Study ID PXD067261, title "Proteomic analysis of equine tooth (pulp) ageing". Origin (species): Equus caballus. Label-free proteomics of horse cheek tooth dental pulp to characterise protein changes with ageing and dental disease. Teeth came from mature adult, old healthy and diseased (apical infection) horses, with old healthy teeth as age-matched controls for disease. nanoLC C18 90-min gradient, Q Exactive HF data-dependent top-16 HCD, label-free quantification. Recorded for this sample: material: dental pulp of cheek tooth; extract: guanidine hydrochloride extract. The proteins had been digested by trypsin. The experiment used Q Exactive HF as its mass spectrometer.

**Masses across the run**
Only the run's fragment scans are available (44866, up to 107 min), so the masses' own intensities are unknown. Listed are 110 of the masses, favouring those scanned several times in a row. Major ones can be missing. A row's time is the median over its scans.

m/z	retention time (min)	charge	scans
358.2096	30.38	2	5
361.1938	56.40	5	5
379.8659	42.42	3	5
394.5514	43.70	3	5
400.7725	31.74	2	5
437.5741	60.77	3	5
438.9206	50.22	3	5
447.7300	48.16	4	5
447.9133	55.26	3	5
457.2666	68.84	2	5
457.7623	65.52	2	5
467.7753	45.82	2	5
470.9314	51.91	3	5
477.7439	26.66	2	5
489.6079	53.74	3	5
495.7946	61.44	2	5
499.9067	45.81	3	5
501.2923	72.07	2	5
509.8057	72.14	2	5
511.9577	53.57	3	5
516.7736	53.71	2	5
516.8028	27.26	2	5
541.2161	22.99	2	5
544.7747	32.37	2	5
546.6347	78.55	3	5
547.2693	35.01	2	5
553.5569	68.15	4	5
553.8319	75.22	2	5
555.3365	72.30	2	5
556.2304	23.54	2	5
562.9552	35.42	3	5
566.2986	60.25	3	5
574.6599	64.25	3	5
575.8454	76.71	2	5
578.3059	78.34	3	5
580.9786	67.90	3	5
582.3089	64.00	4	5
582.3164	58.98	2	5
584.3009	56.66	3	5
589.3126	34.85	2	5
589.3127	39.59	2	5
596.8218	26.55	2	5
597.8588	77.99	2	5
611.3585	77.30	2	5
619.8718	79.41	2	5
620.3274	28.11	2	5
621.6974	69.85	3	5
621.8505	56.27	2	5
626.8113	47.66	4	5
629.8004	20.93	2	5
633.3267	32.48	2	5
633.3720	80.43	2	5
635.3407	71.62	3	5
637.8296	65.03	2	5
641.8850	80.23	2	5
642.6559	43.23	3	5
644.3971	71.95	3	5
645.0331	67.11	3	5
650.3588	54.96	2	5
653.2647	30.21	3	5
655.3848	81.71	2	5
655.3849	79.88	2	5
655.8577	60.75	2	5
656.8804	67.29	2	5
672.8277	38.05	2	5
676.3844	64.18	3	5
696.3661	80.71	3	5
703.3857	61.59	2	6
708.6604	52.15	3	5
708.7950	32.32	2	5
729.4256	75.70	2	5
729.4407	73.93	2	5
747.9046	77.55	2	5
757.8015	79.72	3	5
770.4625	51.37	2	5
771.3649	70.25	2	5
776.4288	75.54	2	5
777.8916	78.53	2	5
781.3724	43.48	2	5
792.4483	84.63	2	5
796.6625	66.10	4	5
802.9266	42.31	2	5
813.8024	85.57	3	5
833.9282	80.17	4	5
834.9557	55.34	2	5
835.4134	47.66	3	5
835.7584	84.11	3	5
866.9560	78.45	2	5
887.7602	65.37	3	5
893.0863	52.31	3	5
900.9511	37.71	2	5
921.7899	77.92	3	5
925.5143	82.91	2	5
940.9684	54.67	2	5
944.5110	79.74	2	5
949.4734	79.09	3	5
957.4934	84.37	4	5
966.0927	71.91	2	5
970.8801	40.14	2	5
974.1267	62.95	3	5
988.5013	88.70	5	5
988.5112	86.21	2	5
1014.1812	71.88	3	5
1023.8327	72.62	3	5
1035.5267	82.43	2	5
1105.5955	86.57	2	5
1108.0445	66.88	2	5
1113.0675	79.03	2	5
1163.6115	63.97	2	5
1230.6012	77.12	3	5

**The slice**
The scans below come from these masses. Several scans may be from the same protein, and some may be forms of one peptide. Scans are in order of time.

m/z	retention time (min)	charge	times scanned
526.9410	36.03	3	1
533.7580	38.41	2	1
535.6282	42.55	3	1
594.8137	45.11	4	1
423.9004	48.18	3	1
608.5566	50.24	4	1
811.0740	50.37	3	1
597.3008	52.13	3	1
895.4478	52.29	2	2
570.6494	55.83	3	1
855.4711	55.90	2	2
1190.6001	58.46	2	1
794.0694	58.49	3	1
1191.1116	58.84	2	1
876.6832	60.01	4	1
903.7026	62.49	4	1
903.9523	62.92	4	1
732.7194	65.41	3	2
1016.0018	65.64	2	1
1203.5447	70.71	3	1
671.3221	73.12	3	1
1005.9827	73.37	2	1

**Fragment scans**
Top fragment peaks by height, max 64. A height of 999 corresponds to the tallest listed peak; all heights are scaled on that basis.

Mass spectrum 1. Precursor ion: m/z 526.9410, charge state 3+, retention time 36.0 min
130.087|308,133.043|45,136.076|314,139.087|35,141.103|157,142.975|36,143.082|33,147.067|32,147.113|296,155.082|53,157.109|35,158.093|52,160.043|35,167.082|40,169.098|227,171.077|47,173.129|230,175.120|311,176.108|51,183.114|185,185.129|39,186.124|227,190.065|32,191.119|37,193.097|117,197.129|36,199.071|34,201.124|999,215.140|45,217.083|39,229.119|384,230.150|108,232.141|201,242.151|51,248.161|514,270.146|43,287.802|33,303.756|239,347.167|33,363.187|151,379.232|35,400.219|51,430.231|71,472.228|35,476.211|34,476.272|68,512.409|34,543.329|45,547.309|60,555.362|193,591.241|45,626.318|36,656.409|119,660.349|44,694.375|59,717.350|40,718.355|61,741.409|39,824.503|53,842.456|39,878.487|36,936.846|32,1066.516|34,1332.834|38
Top candidate: VEVGKDQEFAIDTK
ID confidence: 99%
Explained peaks: {"130.087": "y1-NH3", "147.113": "y1", "185.129": "AI internal", "186.124": "GK internal", "199.071": "DT-H2O internal", "201.124": "a2", "217.083": "DT internal", "229.119": "b2", "230.150": "y2-H2O", "248.161": "y2", "363.187": "y3", "400.219": "VGKD internal", "476.211": "QEFA internal", "476.272": "y4", "547.309": "y5", "626.318": "y11++", "694.375": "y6", "1066.516": "y9"}

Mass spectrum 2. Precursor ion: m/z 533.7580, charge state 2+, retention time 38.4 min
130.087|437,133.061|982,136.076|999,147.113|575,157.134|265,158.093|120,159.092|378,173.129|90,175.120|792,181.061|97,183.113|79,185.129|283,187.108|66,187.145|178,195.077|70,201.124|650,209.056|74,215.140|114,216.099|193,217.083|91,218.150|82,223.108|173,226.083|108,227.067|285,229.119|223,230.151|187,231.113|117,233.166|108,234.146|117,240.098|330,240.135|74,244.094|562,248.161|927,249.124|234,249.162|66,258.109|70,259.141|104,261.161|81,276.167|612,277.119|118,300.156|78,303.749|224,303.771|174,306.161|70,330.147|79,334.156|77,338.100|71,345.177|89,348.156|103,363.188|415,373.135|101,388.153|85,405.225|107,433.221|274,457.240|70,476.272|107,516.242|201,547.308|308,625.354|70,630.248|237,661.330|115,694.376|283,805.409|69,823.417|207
Relative to scan 1, this peptide measures about 512.30 Da lighter. Recurring here: scan 1's y1, y2, y3, y4, y5 and y6.
Top candidate: DQEFAIDTK
ID confidence: 99%
Explained peaks: {"130.087": "y1-NH3", "147.113": "y1", "216.099": "a2", "226.083": "b2-H2O", "227.067": "b2-NH3", "230.151": "y2-H2O", "244.094": "b2", "248.161": "y2", "300.156": "AID internal", "330.147": "EFA-H2O internal", "345.177": "y3-H2O", "348.156": "EFA internal", "363.188": "y3", "373.135": "b3", "476.272": "y4", "547.308": "y5", "694.376": "y6", "805.409": "y7-H2O", "823.417": "y7"}

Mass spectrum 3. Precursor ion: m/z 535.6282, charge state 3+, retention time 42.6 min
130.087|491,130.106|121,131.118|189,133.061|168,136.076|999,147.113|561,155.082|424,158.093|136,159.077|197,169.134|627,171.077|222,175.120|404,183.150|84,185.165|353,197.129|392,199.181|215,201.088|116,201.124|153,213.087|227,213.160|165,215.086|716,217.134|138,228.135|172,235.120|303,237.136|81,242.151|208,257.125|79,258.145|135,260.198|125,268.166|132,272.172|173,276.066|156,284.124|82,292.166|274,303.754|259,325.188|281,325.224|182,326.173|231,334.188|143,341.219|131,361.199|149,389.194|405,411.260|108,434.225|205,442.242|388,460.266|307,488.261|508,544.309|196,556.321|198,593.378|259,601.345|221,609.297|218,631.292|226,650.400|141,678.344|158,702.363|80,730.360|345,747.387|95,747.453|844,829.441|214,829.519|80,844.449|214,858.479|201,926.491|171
Top candidate: C[Pyro-carbamidomethyl]VYKPVQPGPHVIK
ID confidence: 60%
Explained peaks: {"130.087": "y1-NH3", "136.076": "imm(Y)", "147.113": "y1", "215.086": "a2", "260.198": "y2", "325.188": "PVQ internal", "325.224": "KPV internal", "334.188": "PHV internal", "389.194": "PGPH internal", "488.261": "PGPHV internal", "593.378": "y5", "601.345": "PGPHVI internal", "631.292": "b5", "650.400": "y6", "702.363": "a6", "730.360": "b6", "747.453": "y7", "858.479": "y8-NH3"}

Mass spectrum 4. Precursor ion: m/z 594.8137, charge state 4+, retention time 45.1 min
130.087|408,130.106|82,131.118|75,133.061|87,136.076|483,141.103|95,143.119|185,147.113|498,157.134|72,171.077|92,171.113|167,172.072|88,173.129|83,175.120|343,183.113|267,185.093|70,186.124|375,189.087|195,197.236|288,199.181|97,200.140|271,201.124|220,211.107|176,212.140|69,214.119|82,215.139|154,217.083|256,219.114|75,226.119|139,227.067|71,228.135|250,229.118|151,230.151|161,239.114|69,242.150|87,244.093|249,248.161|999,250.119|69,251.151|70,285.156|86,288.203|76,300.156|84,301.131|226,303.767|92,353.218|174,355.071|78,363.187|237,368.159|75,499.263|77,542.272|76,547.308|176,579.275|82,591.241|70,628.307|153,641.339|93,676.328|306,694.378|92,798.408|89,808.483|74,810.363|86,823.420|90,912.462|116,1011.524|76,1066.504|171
Top candidate: INGLENRVEVGKDQEFAIDTK picked at isotope +1
ID confidence: 85%
Explained peaks: {"130.087": "y1-NH3", "147.113": "y1", "200.140": "a2", "211.107": "b2-NH3", "228.135": "b2", "230.151": "y2-H2O", "248.161": "y2", "285.156": "b3", "300.156": "GLE internal", "363.187": "y3", "499.263": "ENRV internal", "547.308": "y5", "694.378": "y6", "823.420": "y7", "1066.504": "y9"}

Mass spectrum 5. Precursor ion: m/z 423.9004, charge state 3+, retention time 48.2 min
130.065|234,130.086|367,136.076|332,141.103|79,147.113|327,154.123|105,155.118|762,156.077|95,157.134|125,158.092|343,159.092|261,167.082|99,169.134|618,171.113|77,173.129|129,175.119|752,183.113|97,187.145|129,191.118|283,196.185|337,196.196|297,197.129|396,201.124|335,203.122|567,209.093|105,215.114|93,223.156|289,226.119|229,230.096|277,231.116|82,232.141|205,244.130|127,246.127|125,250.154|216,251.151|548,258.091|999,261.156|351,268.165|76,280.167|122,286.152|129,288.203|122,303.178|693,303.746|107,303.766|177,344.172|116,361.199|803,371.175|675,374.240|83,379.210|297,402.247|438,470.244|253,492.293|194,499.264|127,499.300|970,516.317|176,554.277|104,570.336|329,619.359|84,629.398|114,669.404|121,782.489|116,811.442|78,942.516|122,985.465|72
Top candidate: VMPC[Carbamidomethyl]LVAPVAGR
ID confidence: 99%
Explained peaks: {"158.092": "y1-NH3", "175.119": "y1", "203.122": "a2", "215.114": "y2-NH3", "231.116": "b2", "232.141": "y2", "250.154": "y5++", "268.165": "VAP internal", "286.152": "y3-NH3", "303.178": "y3", "371.175": "PC[Carbamidomethyl]L internal", "402.247": "y4", "470.244": "PC[Carbamidomethyl]LV internal", "499.300": "y5", "570.336": "y6", "669.404": "y7", "782.489": "y8", "942.516": "y9"}

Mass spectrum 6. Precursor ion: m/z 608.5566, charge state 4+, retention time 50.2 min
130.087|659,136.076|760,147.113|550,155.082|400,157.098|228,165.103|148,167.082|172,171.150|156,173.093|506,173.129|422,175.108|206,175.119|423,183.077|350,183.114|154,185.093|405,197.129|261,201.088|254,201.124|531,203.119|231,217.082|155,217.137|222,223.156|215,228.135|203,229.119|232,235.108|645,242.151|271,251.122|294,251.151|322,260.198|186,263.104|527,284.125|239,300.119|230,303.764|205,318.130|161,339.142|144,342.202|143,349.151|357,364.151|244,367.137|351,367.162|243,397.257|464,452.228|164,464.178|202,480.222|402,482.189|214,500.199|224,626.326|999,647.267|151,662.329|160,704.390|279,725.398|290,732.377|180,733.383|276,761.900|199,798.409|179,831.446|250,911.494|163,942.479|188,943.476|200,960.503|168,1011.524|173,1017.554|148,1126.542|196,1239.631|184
Top candidate: EATTDFMIDSRPLTQVGGDHIK
ID confidence: 90%
Explained peaks: {"130.087": "y1-NH3", "147.113": "y1", "173.093": "a2", "183.077": "b2-H2O", "201.088": "b2", "260.198": "y2", "284.125": "b3-H2O", "300.119": "TTD-H2O internal", "318.130": "TTD internal", "364.151": "TDF internal", "367.137": "GGDH internal", "397.257": "y3", "500.199": "b5-H2O", "626.326": "y6", "647.267": "b6-H2O", "704.390": "y13++", "725.398": "y7", "761.900": "y14++"}

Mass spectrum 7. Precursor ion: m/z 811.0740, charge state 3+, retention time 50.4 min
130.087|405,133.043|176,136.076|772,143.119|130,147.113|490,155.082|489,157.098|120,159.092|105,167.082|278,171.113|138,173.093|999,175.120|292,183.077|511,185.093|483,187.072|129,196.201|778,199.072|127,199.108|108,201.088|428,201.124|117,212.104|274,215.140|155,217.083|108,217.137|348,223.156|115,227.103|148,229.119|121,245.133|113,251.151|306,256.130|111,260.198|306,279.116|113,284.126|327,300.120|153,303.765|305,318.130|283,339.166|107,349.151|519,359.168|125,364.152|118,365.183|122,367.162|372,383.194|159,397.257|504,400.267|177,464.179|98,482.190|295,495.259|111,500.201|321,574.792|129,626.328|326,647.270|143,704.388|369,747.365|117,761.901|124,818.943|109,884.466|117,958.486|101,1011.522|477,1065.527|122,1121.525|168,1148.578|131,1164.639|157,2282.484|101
Same neutral mass as scan 6, in a different charge state and at about the same time. The peaks in common include that scan's b2, y1, y2, y3, y6, y13++ and y14++.
Top candidate: EATTDFMIDSRPLTQVGGDHIK
ID confidence: 90%
Explained peaks: {"130.087": "y1-NH3", "147.113": "y1", "173.093": "a2", "183.077": "b2-H2O", "201.088": "b2", "260.198": "y2", "284.126": "b3-H2O", "300.120": "TTD-H2O internal", "318.130": "TTD internal", "359.168": "DSR internal", "364.152": "TDF internal", "397.257": "y3", "495.259": "y4-NH3", "500.201": "b5-H2O", "626.328": "y6", "647.270": "b6-H2O", "704.388": "y13++", "761.901": "y14++", "1164.639": "y11"}

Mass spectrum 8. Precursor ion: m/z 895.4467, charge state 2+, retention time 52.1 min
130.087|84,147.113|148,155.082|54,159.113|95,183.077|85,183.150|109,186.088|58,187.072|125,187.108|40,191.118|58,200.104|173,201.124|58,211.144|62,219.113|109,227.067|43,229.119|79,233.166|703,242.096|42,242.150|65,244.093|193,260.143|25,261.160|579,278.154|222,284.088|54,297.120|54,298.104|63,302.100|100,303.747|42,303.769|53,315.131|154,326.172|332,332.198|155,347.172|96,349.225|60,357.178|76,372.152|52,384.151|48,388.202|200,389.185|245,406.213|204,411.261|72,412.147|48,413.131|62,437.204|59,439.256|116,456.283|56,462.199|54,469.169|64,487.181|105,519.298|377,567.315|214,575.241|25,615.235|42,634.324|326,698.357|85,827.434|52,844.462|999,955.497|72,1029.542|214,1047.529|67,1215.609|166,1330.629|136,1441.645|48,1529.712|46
Top candidate: IFAQDGEGQPIDIQMK
ID confidence: 99%
Explained peaks: {"130.087": "y1-NH3", "147.113": "y1", "183.150": "PI-CO internal", "186.088": "GQ internal", "187.072": "GE internal", "191.118": "FA-CO internal", "200.104": "AQ internal", "201.124": "ID-CO internal", "211.144": "PI internal", "219.113": "FA internal", "229.119": "ID internal", "233.166": "a2", "242.150": "IQ internal", "244.093": "QD internal", "260.143": "y2-H2O", "261.160": "b2", "278.154": "y2", "284.088": "DGE-H2O internal", "302.100": "DGE internal", "315.131": "AQD internal", "326.172": "PID internal", "332.198": "b3", "347.172": "FAQ internal", "357.178": "DIQ internal", "372.152": "AQDG internal", "388.202": "y3-H2O", "389.185": "y3-NH3", "406.213": "y3", "439.256": "PIDI internal", "462.199": "FAQD internal", "519.298": "y4", "567.315": "PIDIQ internal", "634.324": "y5", "698.357": "PIDIQM internal", "827.434": "y7-NH3", "844.462": "y7", "955.497": "y8-NH3", "1029.542": "y9", "1215.609": "y11", "1330.629": "y12"}

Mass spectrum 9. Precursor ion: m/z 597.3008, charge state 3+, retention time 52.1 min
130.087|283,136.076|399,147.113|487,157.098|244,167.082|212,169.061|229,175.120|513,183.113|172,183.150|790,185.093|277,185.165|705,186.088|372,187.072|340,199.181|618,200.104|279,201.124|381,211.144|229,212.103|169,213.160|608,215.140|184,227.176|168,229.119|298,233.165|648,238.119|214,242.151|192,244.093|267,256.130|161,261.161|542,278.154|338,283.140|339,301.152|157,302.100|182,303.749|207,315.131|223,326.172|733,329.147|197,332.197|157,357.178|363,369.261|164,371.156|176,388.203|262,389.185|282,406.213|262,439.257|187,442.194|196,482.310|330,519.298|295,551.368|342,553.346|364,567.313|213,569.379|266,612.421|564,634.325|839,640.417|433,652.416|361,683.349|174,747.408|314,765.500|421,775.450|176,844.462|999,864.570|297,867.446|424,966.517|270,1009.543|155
Same neutral mass as scan 8, in a different charge state and at about the same time. Shared peaks include scan 8's b2, b3, y1, y2, y3, y4, y5 and y7.
Top candidate: IFAQDGEGQPIDIQMK
ID confidence: 99%
Explained peaks: {"130.087": "y1-NH3", "147.113": "y1", "233.165": "a2", "244.093": "GEG internal", "261.161": "b2", "278.154": "y2", "283.140": "GQP internal", "302.100": "DGE internal", "315.131": "AQD internal", "326.172": "PID internal", "332.197": "b3", "357.178": "DIQ internal", "388.203": "y3-H2O", "389.185": "y3-NH3", "406.213": "y3", "439.257": "PIDI internal", "519.298": "y4", "567.313": "PIDIQ internal", "634.325": "y5", "747.408": "y6", "844.462": "y7"}
Further peaks fit a co-eluting peptide: GDGVVLVAPPLR (2+, m/z 596.86): y1 175.120, b4 329.147, y4 482.310, y5 553.346, y6 652.416, y7 765.500, y8 864.570

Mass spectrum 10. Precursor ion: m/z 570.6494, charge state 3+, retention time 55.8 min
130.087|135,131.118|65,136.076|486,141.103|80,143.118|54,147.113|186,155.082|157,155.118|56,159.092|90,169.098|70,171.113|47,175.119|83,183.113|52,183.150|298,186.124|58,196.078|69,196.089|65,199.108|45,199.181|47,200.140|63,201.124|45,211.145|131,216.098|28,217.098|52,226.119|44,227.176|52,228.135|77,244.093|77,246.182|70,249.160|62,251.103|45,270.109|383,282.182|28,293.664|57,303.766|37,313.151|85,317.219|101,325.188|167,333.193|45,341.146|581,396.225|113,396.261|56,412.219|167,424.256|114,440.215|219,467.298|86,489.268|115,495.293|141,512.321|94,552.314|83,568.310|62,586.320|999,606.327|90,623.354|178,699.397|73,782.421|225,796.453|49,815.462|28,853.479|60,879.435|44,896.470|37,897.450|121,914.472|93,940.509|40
Top candidate: APLNVQFSGPLPGDAVK
ID confidence: 99%
Explained peaks: {"130.087": "y1-NH3", "141.103": "a2", "147.113": "y1", "169.098": "b2", "244.093": "GDA internal", "246.182": "y2", "270.109": "PGD internal", "282.182": "b3", "293.664": "y6++", "317.219": "y3", "325.188": "PLN internal", "341.146": "PGDA internal", "396.225": "b4", "424.256": "PLNV internal", "440.215": "PGDAV internal", "467.298": "a5", "489.268": "y5", "495.293": "b5", "552.314": "PLNVQ internal", "568.310": "y6-H2O", "586.320": "y6", "606.327": "b6-NH3", "623.354": "b6", "796.453": "y8", "853.479": "y9", "896.470": "b9-H2O", "897.450": "b9-NH3", "914.472": "b9", "940.509": "y10"}

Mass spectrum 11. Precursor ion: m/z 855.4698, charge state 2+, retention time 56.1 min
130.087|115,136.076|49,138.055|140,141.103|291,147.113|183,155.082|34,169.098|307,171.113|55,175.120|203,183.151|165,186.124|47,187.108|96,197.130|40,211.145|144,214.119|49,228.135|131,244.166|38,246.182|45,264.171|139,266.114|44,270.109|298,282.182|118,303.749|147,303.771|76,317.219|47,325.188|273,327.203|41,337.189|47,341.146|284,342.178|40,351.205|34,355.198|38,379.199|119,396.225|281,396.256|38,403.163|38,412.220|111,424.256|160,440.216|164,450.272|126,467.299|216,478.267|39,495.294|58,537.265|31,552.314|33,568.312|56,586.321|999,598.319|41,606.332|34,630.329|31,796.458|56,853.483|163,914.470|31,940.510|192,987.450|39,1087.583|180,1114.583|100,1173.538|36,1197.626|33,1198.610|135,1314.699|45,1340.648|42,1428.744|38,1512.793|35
The same neutral mass as scan 10, in a different charge state and at about the same time. Shared peaks include scan 10's b9, y1, y2, y3, y6, y8, y9 and y10.
Top candidate: APLNVQFSGPLPGDAVK
ID confidence: 99%
Explained peaks: {"130.087": "y1-NH3", "141.103": "a2", "147.113": "y1", "155.082": "GP internal", "169.098": "b2", "171.113": "AV internal", "183.151": "PL-CO internal", "186.124": "NV-CO internal", "211.145": "PL internal", "214.119": "NV internal", "228.135": "LN internal", "246.182": "y2", "264.171": "b3-H2O", "270.109": "PGD internal", "282.182": "b3", "317.219": "y3", "325.188": "PLN internal", "327.203": "LNV internal", "341.146": "PGDA internal", "342.178": "NVQ internal", "355.198": "SGPL internal", "379.199": "b4-NH3", "396.225": "b4", "424.256": "PLNV internal", "440.216": "PGDAV internal", "467.299": "a5", "478.267": "b5-NH3", "495.294": "b5", "552.314": "PLNVQ internal", "568.312": "y6-H2O", "586.321": "y6", "606.332": "b6-NH3", "796.458": "y8", "853.483": "y9", "914.470": "b9", "940.510": "y10", "1087.583": "y11", "1197.626": "y12-H2O", "1198.610": "y12-NH3", "1314.699": "y13", "1428.744": "y14"}

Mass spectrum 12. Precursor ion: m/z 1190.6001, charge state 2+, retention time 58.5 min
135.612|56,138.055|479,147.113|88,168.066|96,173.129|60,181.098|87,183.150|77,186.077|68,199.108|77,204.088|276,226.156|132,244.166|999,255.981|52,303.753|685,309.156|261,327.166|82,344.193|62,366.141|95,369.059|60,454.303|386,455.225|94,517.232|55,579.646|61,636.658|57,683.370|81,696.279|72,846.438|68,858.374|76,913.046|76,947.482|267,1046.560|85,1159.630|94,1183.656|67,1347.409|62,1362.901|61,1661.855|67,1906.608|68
Top candidate: YTPTQQGSMQVLVTYGGDPIPK
ID confidence: 90%
Explained peaks: {"147.113": "y1", "226.156": "y2-H2O", "244.166": "y2", "309.156": "PTQ-H2O internal", "327.166": "PTQ internal", "454.303": "y4", "455.225": "PTQQ internal", "683.370": "y7", "846.438": "y8", "947.482": "y9", "1046.560": "y10", "1159.630": "y11", "1661.855": "y16"}

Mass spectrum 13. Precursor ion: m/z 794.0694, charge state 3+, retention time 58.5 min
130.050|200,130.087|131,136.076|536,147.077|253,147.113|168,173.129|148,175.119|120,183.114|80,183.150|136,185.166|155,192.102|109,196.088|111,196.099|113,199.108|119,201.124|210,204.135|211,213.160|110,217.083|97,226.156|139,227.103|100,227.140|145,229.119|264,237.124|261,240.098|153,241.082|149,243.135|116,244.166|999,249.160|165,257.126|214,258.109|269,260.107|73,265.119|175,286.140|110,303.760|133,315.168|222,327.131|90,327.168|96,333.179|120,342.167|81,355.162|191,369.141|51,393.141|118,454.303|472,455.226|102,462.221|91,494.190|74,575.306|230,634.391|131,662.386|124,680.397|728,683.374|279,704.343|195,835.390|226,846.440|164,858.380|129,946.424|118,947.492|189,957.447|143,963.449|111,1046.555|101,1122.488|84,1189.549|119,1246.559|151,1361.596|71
Same neutral mass as scan 12, in a different charge state and at about the same time. Shared peaks include that scan's y1, y2, y4, y7, y8, y9 and y10.
Top candidate: YTPTQQGSMQVLVTYGGDPIPK
ID confidence: 90%
Explained peaks: {"130.087": "y1-NH3", "136.076": "imm(Y)", "147.113": "y1", "226.156": "y2-H2O", "227.140": "y2-NH3", "237.124": "a2", "244.166": "y2", "265.119": "b2", "327.131": "GGDP internal", "327.168": "PTQ internal", "393.141": "YGGD internal", "454.303": "y4", "455.226": "PTQQ internal", "683.374": "y7", "846.440": "y8", "947.492": "y9", "1046.555": "y10", "1122.488": "b10"}

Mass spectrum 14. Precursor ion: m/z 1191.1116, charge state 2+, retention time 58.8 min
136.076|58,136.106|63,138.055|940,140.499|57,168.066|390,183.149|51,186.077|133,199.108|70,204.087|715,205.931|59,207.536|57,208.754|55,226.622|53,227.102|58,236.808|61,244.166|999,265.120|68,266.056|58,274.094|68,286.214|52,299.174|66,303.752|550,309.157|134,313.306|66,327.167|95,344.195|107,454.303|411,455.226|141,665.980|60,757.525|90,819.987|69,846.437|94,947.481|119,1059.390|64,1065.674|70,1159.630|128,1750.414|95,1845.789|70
Top candidate: YTPTQQGSMQVLVTYGGDPIPK picked at isotope +1
ID confidence: 85%
Explained peaks: {"136.076": "imm(Y)", "244.166": "y2", "265.120": "b2", "309.157": "PTQ-H2O internal", "327.167": "PTQ internal", "454.303": "y4", "455.226": "PTQQ internal", "846.437": "y8", "947.481": "y9", "1159.630": "y11"}

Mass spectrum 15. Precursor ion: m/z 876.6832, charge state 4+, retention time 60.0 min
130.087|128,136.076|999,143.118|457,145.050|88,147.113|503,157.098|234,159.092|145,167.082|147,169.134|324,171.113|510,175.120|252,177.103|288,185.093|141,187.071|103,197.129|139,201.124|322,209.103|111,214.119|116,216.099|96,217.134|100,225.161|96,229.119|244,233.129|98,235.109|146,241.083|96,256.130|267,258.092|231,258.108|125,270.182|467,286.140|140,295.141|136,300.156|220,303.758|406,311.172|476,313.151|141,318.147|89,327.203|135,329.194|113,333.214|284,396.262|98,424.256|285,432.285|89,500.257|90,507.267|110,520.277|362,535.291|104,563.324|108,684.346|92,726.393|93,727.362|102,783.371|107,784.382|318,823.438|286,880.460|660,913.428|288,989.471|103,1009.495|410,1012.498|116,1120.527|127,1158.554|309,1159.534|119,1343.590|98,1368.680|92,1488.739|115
Top candidate: GLVEPVNIVDNGDGTHTVTYTPSQEGPYMVSVK
ID confidence: 90%
Explained peaks: {"130.087": "y1-NH3", "136.076": "imm(Y)", "143.118": "a2", "147.113": "y1", "157.098": "PS-CO internal", "167.082": "PS-H2O internal", "169.134": "PV-CO internal", "171.113": "b2", "185.093": "PS internal", "187.071": "EG internal", "197.129": "PV internal", "201.124": "TV internal", "214.119": "VN internal", "216.099": "SQ internal", "229.119": "VE internal", "258.108": "QE internal", "270.182": "b3", "286.140": "TPS internal", "295.141": "PSQ-H2O internal", "311.172": "PVN internal", "313.151": "PSQ internal", "318.147": "GPY internal", "327.203": "VNI internal", "333.214": "y3", "424.256": "PVNI internal", "432.285": "y4", "563.324": "y5", "726.393": "y6", "784.382": "y14-H2O++", "823.438": "y7", "880.460": "y8", "1009.495": "y9", "1012.498": "y18++", "1120.527": "y10-NH3"}

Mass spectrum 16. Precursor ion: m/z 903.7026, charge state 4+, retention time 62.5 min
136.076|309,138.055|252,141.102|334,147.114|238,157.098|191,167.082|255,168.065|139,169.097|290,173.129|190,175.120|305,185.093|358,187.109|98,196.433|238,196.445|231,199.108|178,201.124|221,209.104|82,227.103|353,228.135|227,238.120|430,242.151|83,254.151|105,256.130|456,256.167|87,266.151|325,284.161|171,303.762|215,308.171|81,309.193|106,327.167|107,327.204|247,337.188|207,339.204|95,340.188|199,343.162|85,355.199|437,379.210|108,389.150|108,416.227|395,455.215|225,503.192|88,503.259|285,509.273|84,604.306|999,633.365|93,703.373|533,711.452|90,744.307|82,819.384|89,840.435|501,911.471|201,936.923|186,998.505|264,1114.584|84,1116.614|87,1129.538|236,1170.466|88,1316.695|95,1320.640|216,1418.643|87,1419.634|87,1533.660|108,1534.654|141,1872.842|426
Top candidate: APSVATVGSIC[Carbamidomethyl]DLNLKIPEIDSSDMSAHVTSPSGR
ID confidence: 90%
Explained peaks: {"141.102": "a2", "157.098": "VG internal", "167.082": "PS-H2O internal", "169.097": "b2", "173.129": "TV-CO internal", "175.120": "y1", "185.093": "PS internal", "187.109": "SV internal", "199.108": "PE-CO internal", "201.124": "TV internal", "209.104": "AH internal", "227.103": "PE internal", "228.135": "a3", "238.120": "b3-H2O", "256.130": "b3", "266.151": "PSV-H2O internal", "284.161": "PSV internal", "308.171": "AHV internal", "327.204": "a4", "337.188": "b4-H2O", "340.188": "IPE internal", "343.162": "DLN internal", "355.199": "b4", "389.150": "IC[Carbamidomethyl]D internal", "416.227": "y4", "455.215": "PEID internal", "503.192": "C[Carbamidomethyl]DLN internal", "503.259": "y5", "509.273": "b6-H2O", "604.306": "y6", "703.373": "y7", "840.435": "y8", "911.471": "y9", "936.923": "y18++", "998.505": "y10", "1129.538": "y11", "1418.643": "y14", "1419.634": "y14 13C", "1533.660": "y15", "1534.654": "y15 13C", "1872.842": "y18"}

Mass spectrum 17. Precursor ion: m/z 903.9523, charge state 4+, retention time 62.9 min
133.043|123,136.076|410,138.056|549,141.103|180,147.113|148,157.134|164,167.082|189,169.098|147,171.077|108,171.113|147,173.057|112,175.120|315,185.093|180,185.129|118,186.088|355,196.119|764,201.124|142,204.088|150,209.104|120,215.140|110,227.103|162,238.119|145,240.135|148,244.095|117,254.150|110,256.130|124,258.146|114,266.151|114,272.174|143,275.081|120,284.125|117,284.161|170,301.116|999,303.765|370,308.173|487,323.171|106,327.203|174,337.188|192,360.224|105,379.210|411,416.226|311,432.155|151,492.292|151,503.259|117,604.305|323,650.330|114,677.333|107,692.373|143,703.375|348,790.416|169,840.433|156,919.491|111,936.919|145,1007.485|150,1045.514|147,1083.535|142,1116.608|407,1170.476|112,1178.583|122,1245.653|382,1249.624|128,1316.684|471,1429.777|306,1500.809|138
Top candidate: APSVATVGSIC[Carbamidomethyl]DLNLKIPEIDSSDMSAHVTSPSGR picked at isotope +1
ID confidence: 80%
Could also be: APSVATVGSIC[Carbamidomethyl]DLN[Deamidated]LKIPEIDSSDMSAHVTSPSGR - 5%
Either deamidation, or the instrument picked a heavier isotope.
Explained peaks, taking the likeliest candidate: {"133.043": "imm(C(cam))", "141.103": "a2", "169.098": "b2", "175.120": "y1", "238.119": "b3-H2O", "256.130": "b3", "337.188": "b4-H2O", "416.226": "y4", "503.259": "y5", "604.305": "y6", "703.375": "y7", "840.433": "y8", "936.919": "y18++"}

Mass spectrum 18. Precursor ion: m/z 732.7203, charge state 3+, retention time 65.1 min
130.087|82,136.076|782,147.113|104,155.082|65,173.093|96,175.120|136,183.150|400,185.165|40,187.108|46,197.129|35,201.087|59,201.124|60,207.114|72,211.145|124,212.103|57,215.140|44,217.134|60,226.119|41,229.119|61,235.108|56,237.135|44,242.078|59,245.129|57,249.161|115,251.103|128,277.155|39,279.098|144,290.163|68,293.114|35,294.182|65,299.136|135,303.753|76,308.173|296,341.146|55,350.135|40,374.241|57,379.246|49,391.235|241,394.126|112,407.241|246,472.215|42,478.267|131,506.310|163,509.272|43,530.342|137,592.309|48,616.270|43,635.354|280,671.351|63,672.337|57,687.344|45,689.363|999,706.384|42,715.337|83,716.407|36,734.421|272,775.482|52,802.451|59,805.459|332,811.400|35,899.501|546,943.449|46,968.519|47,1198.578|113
Top candidate: GLHVVEVAYDDVPIPNSPFK
ID confidence: 99%
Explained peaks: {"130.087": "y1-NH3", "136.076": "imm(Y)", "147.113": "y1", "183.150": "PI-CO internal", "197.129": "VP internal", "201.124": "VE-CO internal", "207.114": "AY-CO internal", "211.145": "PI internal", "212.103": "PN internal", "217.134": "PF-CO internal", "229.119": "VE internal", "235.108": "AY internal", "237.135": "HV internal", "245.129": "PF internal", "251.103": "YD-CO internal", "277.155": "y2-NH3", "279.098": "YD internal", "290.163": "b3-H2O", "294.182": "y2", "299.136": "PNS internal", "308.173": "b3", "350.135": "AYD internal", "379.246": "a4", "391.235": "y3", "394.126": "YDD internal", "407.241": "b4", "478.267": "y4", "506.310": "b5", "509.272": "PIPNS internal", "592.309": "y5", "635.354": "b6", "671.351": "y6-H2O", "672.337": "y6-NH3", "687.344": "y12-H2O++", "689.363": "y6", "716.407": "b7-H2O", "734.421": "b7", "802.451": "y7", "805.459": "b8", "899.501": "y8", "968.519": "b9", "1198.578": "b11"}

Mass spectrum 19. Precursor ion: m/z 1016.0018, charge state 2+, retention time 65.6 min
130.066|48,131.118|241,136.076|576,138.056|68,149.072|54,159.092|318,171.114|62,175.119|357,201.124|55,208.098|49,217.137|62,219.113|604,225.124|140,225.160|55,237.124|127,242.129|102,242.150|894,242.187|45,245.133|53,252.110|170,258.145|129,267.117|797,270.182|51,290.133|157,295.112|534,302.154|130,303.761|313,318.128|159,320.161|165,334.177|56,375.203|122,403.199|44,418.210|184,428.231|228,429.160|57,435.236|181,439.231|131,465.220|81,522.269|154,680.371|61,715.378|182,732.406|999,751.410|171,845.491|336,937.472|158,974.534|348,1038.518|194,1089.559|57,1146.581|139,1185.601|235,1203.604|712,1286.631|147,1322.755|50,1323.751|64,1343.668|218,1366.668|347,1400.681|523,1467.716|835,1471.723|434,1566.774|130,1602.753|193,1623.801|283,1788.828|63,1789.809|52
Top candidate: YMIGVTYGGDEIPLSPYR
ID confidence: 99%
Explained peaks: {"136.076": "imm(Y)", "171.114": "IG internal", "175.119": "y1", "201.124": "VT internal", "217.137": "MI-CO internal", "245.133": "MI internal", "258.145": "GVT internal", "267.117": "a2", "270.182": "IGV internal", "295.112": "b2", "302.154": "MIG internal", "418.210": "y3-NH3", "435.236": "y3", "465.220": "b4", "522.269": "y4", "715.378": "y6-NH3", "732.406": "y6", "845.491": "y7", "974.534": "y8", "1089.559": "y9", "1146.581": "y10", "1185.601": "y11-H2O", "1203.604": "y11", "1366.668": "y12", "1467.716": "y13", "1566.774": "y14", "1623.801": "y15"}

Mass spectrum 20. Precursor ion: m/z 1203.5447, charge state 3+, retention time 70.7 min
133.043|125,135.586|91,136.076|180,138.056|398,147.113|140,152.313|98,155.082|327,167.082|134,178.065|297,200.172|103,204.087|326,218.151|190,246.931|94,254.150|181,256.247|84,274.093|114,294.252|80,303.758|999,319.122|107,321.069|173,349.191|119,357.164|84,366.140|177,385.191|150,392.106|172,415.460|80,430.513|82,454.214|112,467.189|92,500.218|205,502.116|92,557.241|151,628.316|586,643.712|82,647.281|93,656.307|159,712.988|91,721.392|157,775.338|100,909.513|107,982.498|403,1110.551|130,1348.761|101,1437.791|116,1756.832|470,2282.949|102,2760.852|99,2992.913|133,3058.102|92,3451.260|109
Top candidate: C[Carbamidomethyl]WSSDSYNPVPGVMDGVPSANNYQGGFGTTLMAK picked at isotope +1
ID confidence: 60%
Explained peaks: {"133.043": "a1", "136.076": "imm(Y)", "147.113": "y1", "218.151": "y2", "254.150": "VPG internal", "319.122": "a2", "349.191": "y3", "385.191": "PGVM internal", "500.218": "PGVMD internal", "557.241": "PGVMDG internal", "628.316": "y12-H2O++", "647.281": "PSANNY internal", "721.392": "y7", "982.498": "y10", "1110.551": "y11", "1756.832": "y17"}

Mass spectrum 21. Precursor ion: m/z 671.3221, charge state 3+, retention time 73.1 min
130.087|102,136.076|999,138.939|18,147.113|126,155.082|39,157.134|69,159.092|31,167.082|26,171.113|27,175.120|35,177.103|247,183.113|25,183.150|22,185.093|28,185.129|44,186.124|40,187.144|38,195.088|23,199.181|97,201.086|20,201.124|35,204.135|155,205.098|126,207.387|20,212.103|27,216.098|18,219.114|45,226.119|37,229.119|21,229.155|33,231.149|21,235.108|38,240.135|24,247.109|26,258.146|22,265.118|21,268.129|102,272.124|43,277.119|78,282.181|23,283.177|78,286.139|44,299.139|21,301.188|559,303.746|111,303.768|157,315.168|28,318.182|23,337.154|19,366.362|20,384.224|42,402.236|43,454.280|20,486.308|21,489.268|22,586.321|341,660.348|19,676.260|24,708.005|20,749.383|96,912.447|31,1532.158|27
Top candidate: GFLDGVYAFEYYPSTPGK picked at isotope +1
ID confidence: 99%
Explained peaks: {"130.087": "y1-NH3", "136.076": "imm(Y)", "147.113": "y1", "155.082": "PG internal", "167.082": "PS-H2O internal", "177.103": "a2", "185.093": "PS internal", "186.124": "y2-H2O", "201.124": "LD-CO internal", "204.135": "y2", "205.098": "b2", "219.114": "AF internal", "229.119": "LD internal", "235.108": "YA internal", "272.124": "DGV internal", "277.119": "FE internal", "283.177": "y3-H2O", "286.139": "LDG internal", "301.188": "y3", "318.182": "b3", "384.224": "y4-H2O", "402.236": "y4", "489.268": "y5", "586.321": "y6", "749.383": "y7", "912.447": "y8"}

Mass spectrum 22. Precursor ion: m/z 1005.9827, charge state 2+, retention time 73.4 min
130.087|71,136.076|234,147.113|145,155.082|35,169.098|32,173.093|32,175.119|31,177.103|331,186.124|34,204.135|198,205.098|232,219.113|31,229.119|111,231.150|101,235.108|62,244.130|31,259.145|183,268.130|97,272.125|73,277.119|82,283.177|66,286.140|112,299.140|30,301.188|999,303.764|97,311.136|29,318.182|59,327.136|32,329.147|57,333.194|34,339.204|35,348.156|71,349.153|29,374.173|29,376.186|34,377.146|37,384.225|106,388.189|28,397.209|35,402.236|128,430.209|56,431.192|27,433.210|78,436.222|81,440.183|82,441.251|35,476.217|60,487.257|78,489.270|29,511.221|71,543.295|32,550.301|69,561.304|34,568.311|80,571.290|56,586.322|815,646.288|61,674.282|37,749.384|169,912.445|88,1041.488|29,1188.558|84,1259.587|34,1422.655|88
Top candidate: GFLDGVYAFEYYPSTPGK
ID confidence: 99%
Explained peaks: {"130.087": "y1-NH3", "136.076": "imm(Y)", "147.113": "y1", "155.082": "PG internal", "177.103": "a2", "186.124": "y2-H2O", "204.135": "y2", "205.098": "b2", "219.113": "AF internal", "229.119": "LD internal", "235.108": "YA internal", "272.125": "DGV internal", "277.119": "FE internal", "283.177": "y3-H2O", "286.140": "LDG internal", "299.140": "YY-CO internal", "301.188": "y3", "318.182": "b3", "327.136": "YY internal", "348.156": "AFE internal", "376.186": "FLD internal", "384.225": "y4-H2O", "402.236": "y4", "433.210": "b4", "440.183": "FEY internal", "489.270": "y5", "511.221": "YAFE internal", "568.311": "y6-H2O", "571.290": "b6-H2O", "586.322": "y6", "749.384": "y7", "912.445": "y8", "1041.488": "y9", "1188.558": "y10", "1259.587": "y11", "1422.655": "y12"}

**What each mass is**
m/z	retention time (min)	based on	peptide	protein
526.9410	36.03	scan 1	VEVGKDQEFAIDTK	FLNB
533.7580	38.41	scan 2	DQEFAIDTK	FLNB
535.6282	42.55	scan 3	C[Pyro-carbamidomethyl]VYKPVQPGPHVIK (uncertain)	FLNB, if the peptide is right
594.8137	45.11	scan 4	INGLENRVEVGKDQEFAIDTK picked at isotope +1	FLNB
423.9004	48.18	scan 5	VMPC[Carbamidomethyl]LVAPVAGR	FLNB
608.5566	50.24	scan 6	EATTDFMIDSRPLTQVGGDHIK	FLNB
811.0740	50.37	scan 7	EATTDFMIDSRPLTQVGGDHIK	FLNB
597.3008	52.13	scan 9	IFAQDGEGQPIDIQMK	FLNB
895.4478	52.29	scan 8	IFAQDGEGQPIDIQMK	FLNB
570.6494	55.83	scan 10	APLNVQFSGPLPGDAVK	FLNB
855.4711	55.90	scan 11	APLNVQFSGPLPGDAVK	FLNB
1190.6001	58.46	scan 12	YTPTQQGSMQVLVTYGGDPIPK	FLNB
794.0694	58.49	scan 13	YTPTQQGSMQVLVTYGGDPIPK	FLNB
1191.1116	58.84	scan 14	YTPTQQGSMQVLVTYGGDPIPK picked at isotope +1	FLNB
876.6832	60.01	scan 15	GLVEPVNIVDNGDGTHTVTYTPSQEGPYMVSVK	FLNB
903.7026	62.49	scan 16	APSVATVGSIC[Carbamidomethyl]DLNLKIPEIDSSDMSAHVTSPSGR	FLNB
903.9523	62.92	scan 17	APSVATVGSIC[Carbamidomethyl]DLNLKIPEIDSSDMSAHVTSPSGR picked at isotope +1 (uncertain)	FLNB
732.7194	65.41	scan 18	GLHVVEVAYDDVPIPNSPFK	FLNB
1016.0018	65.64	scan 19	YMIGVTYGGDEIPLSPYR	FLNB
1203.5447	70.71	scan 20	C[Carbamidomethyl]WSSDSYNPVPGVMDGVPSANNYQGGFGTTLMAK picked at isotope +1 (uncertain)	HIBADH, if the peptide is right
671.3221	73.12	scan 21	GFLDGVYAFEYYPSTPGK picked at isotope +1	FLNB
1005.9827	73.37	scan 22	GFLDGVYAFEYYPSTPGK	FLNB

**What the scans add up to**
- Scans 1, 2, 4, 5, 6, 7, 8, 9, 10, 11, 12, 13, 14, 15, 16, 17, 18, 19, 21 and 22: 13 peptides of Filamin B (FLNB, A0A5F5PVA4). These scans cover residues 505-522, 682-697, 878-894, 910-931, 949-969, 988-999, 1246-1267, 1300-1319, 1495-1527, 1619-1636 and 2136-2170 of its 2633 residues. Scan 3 may belong here too.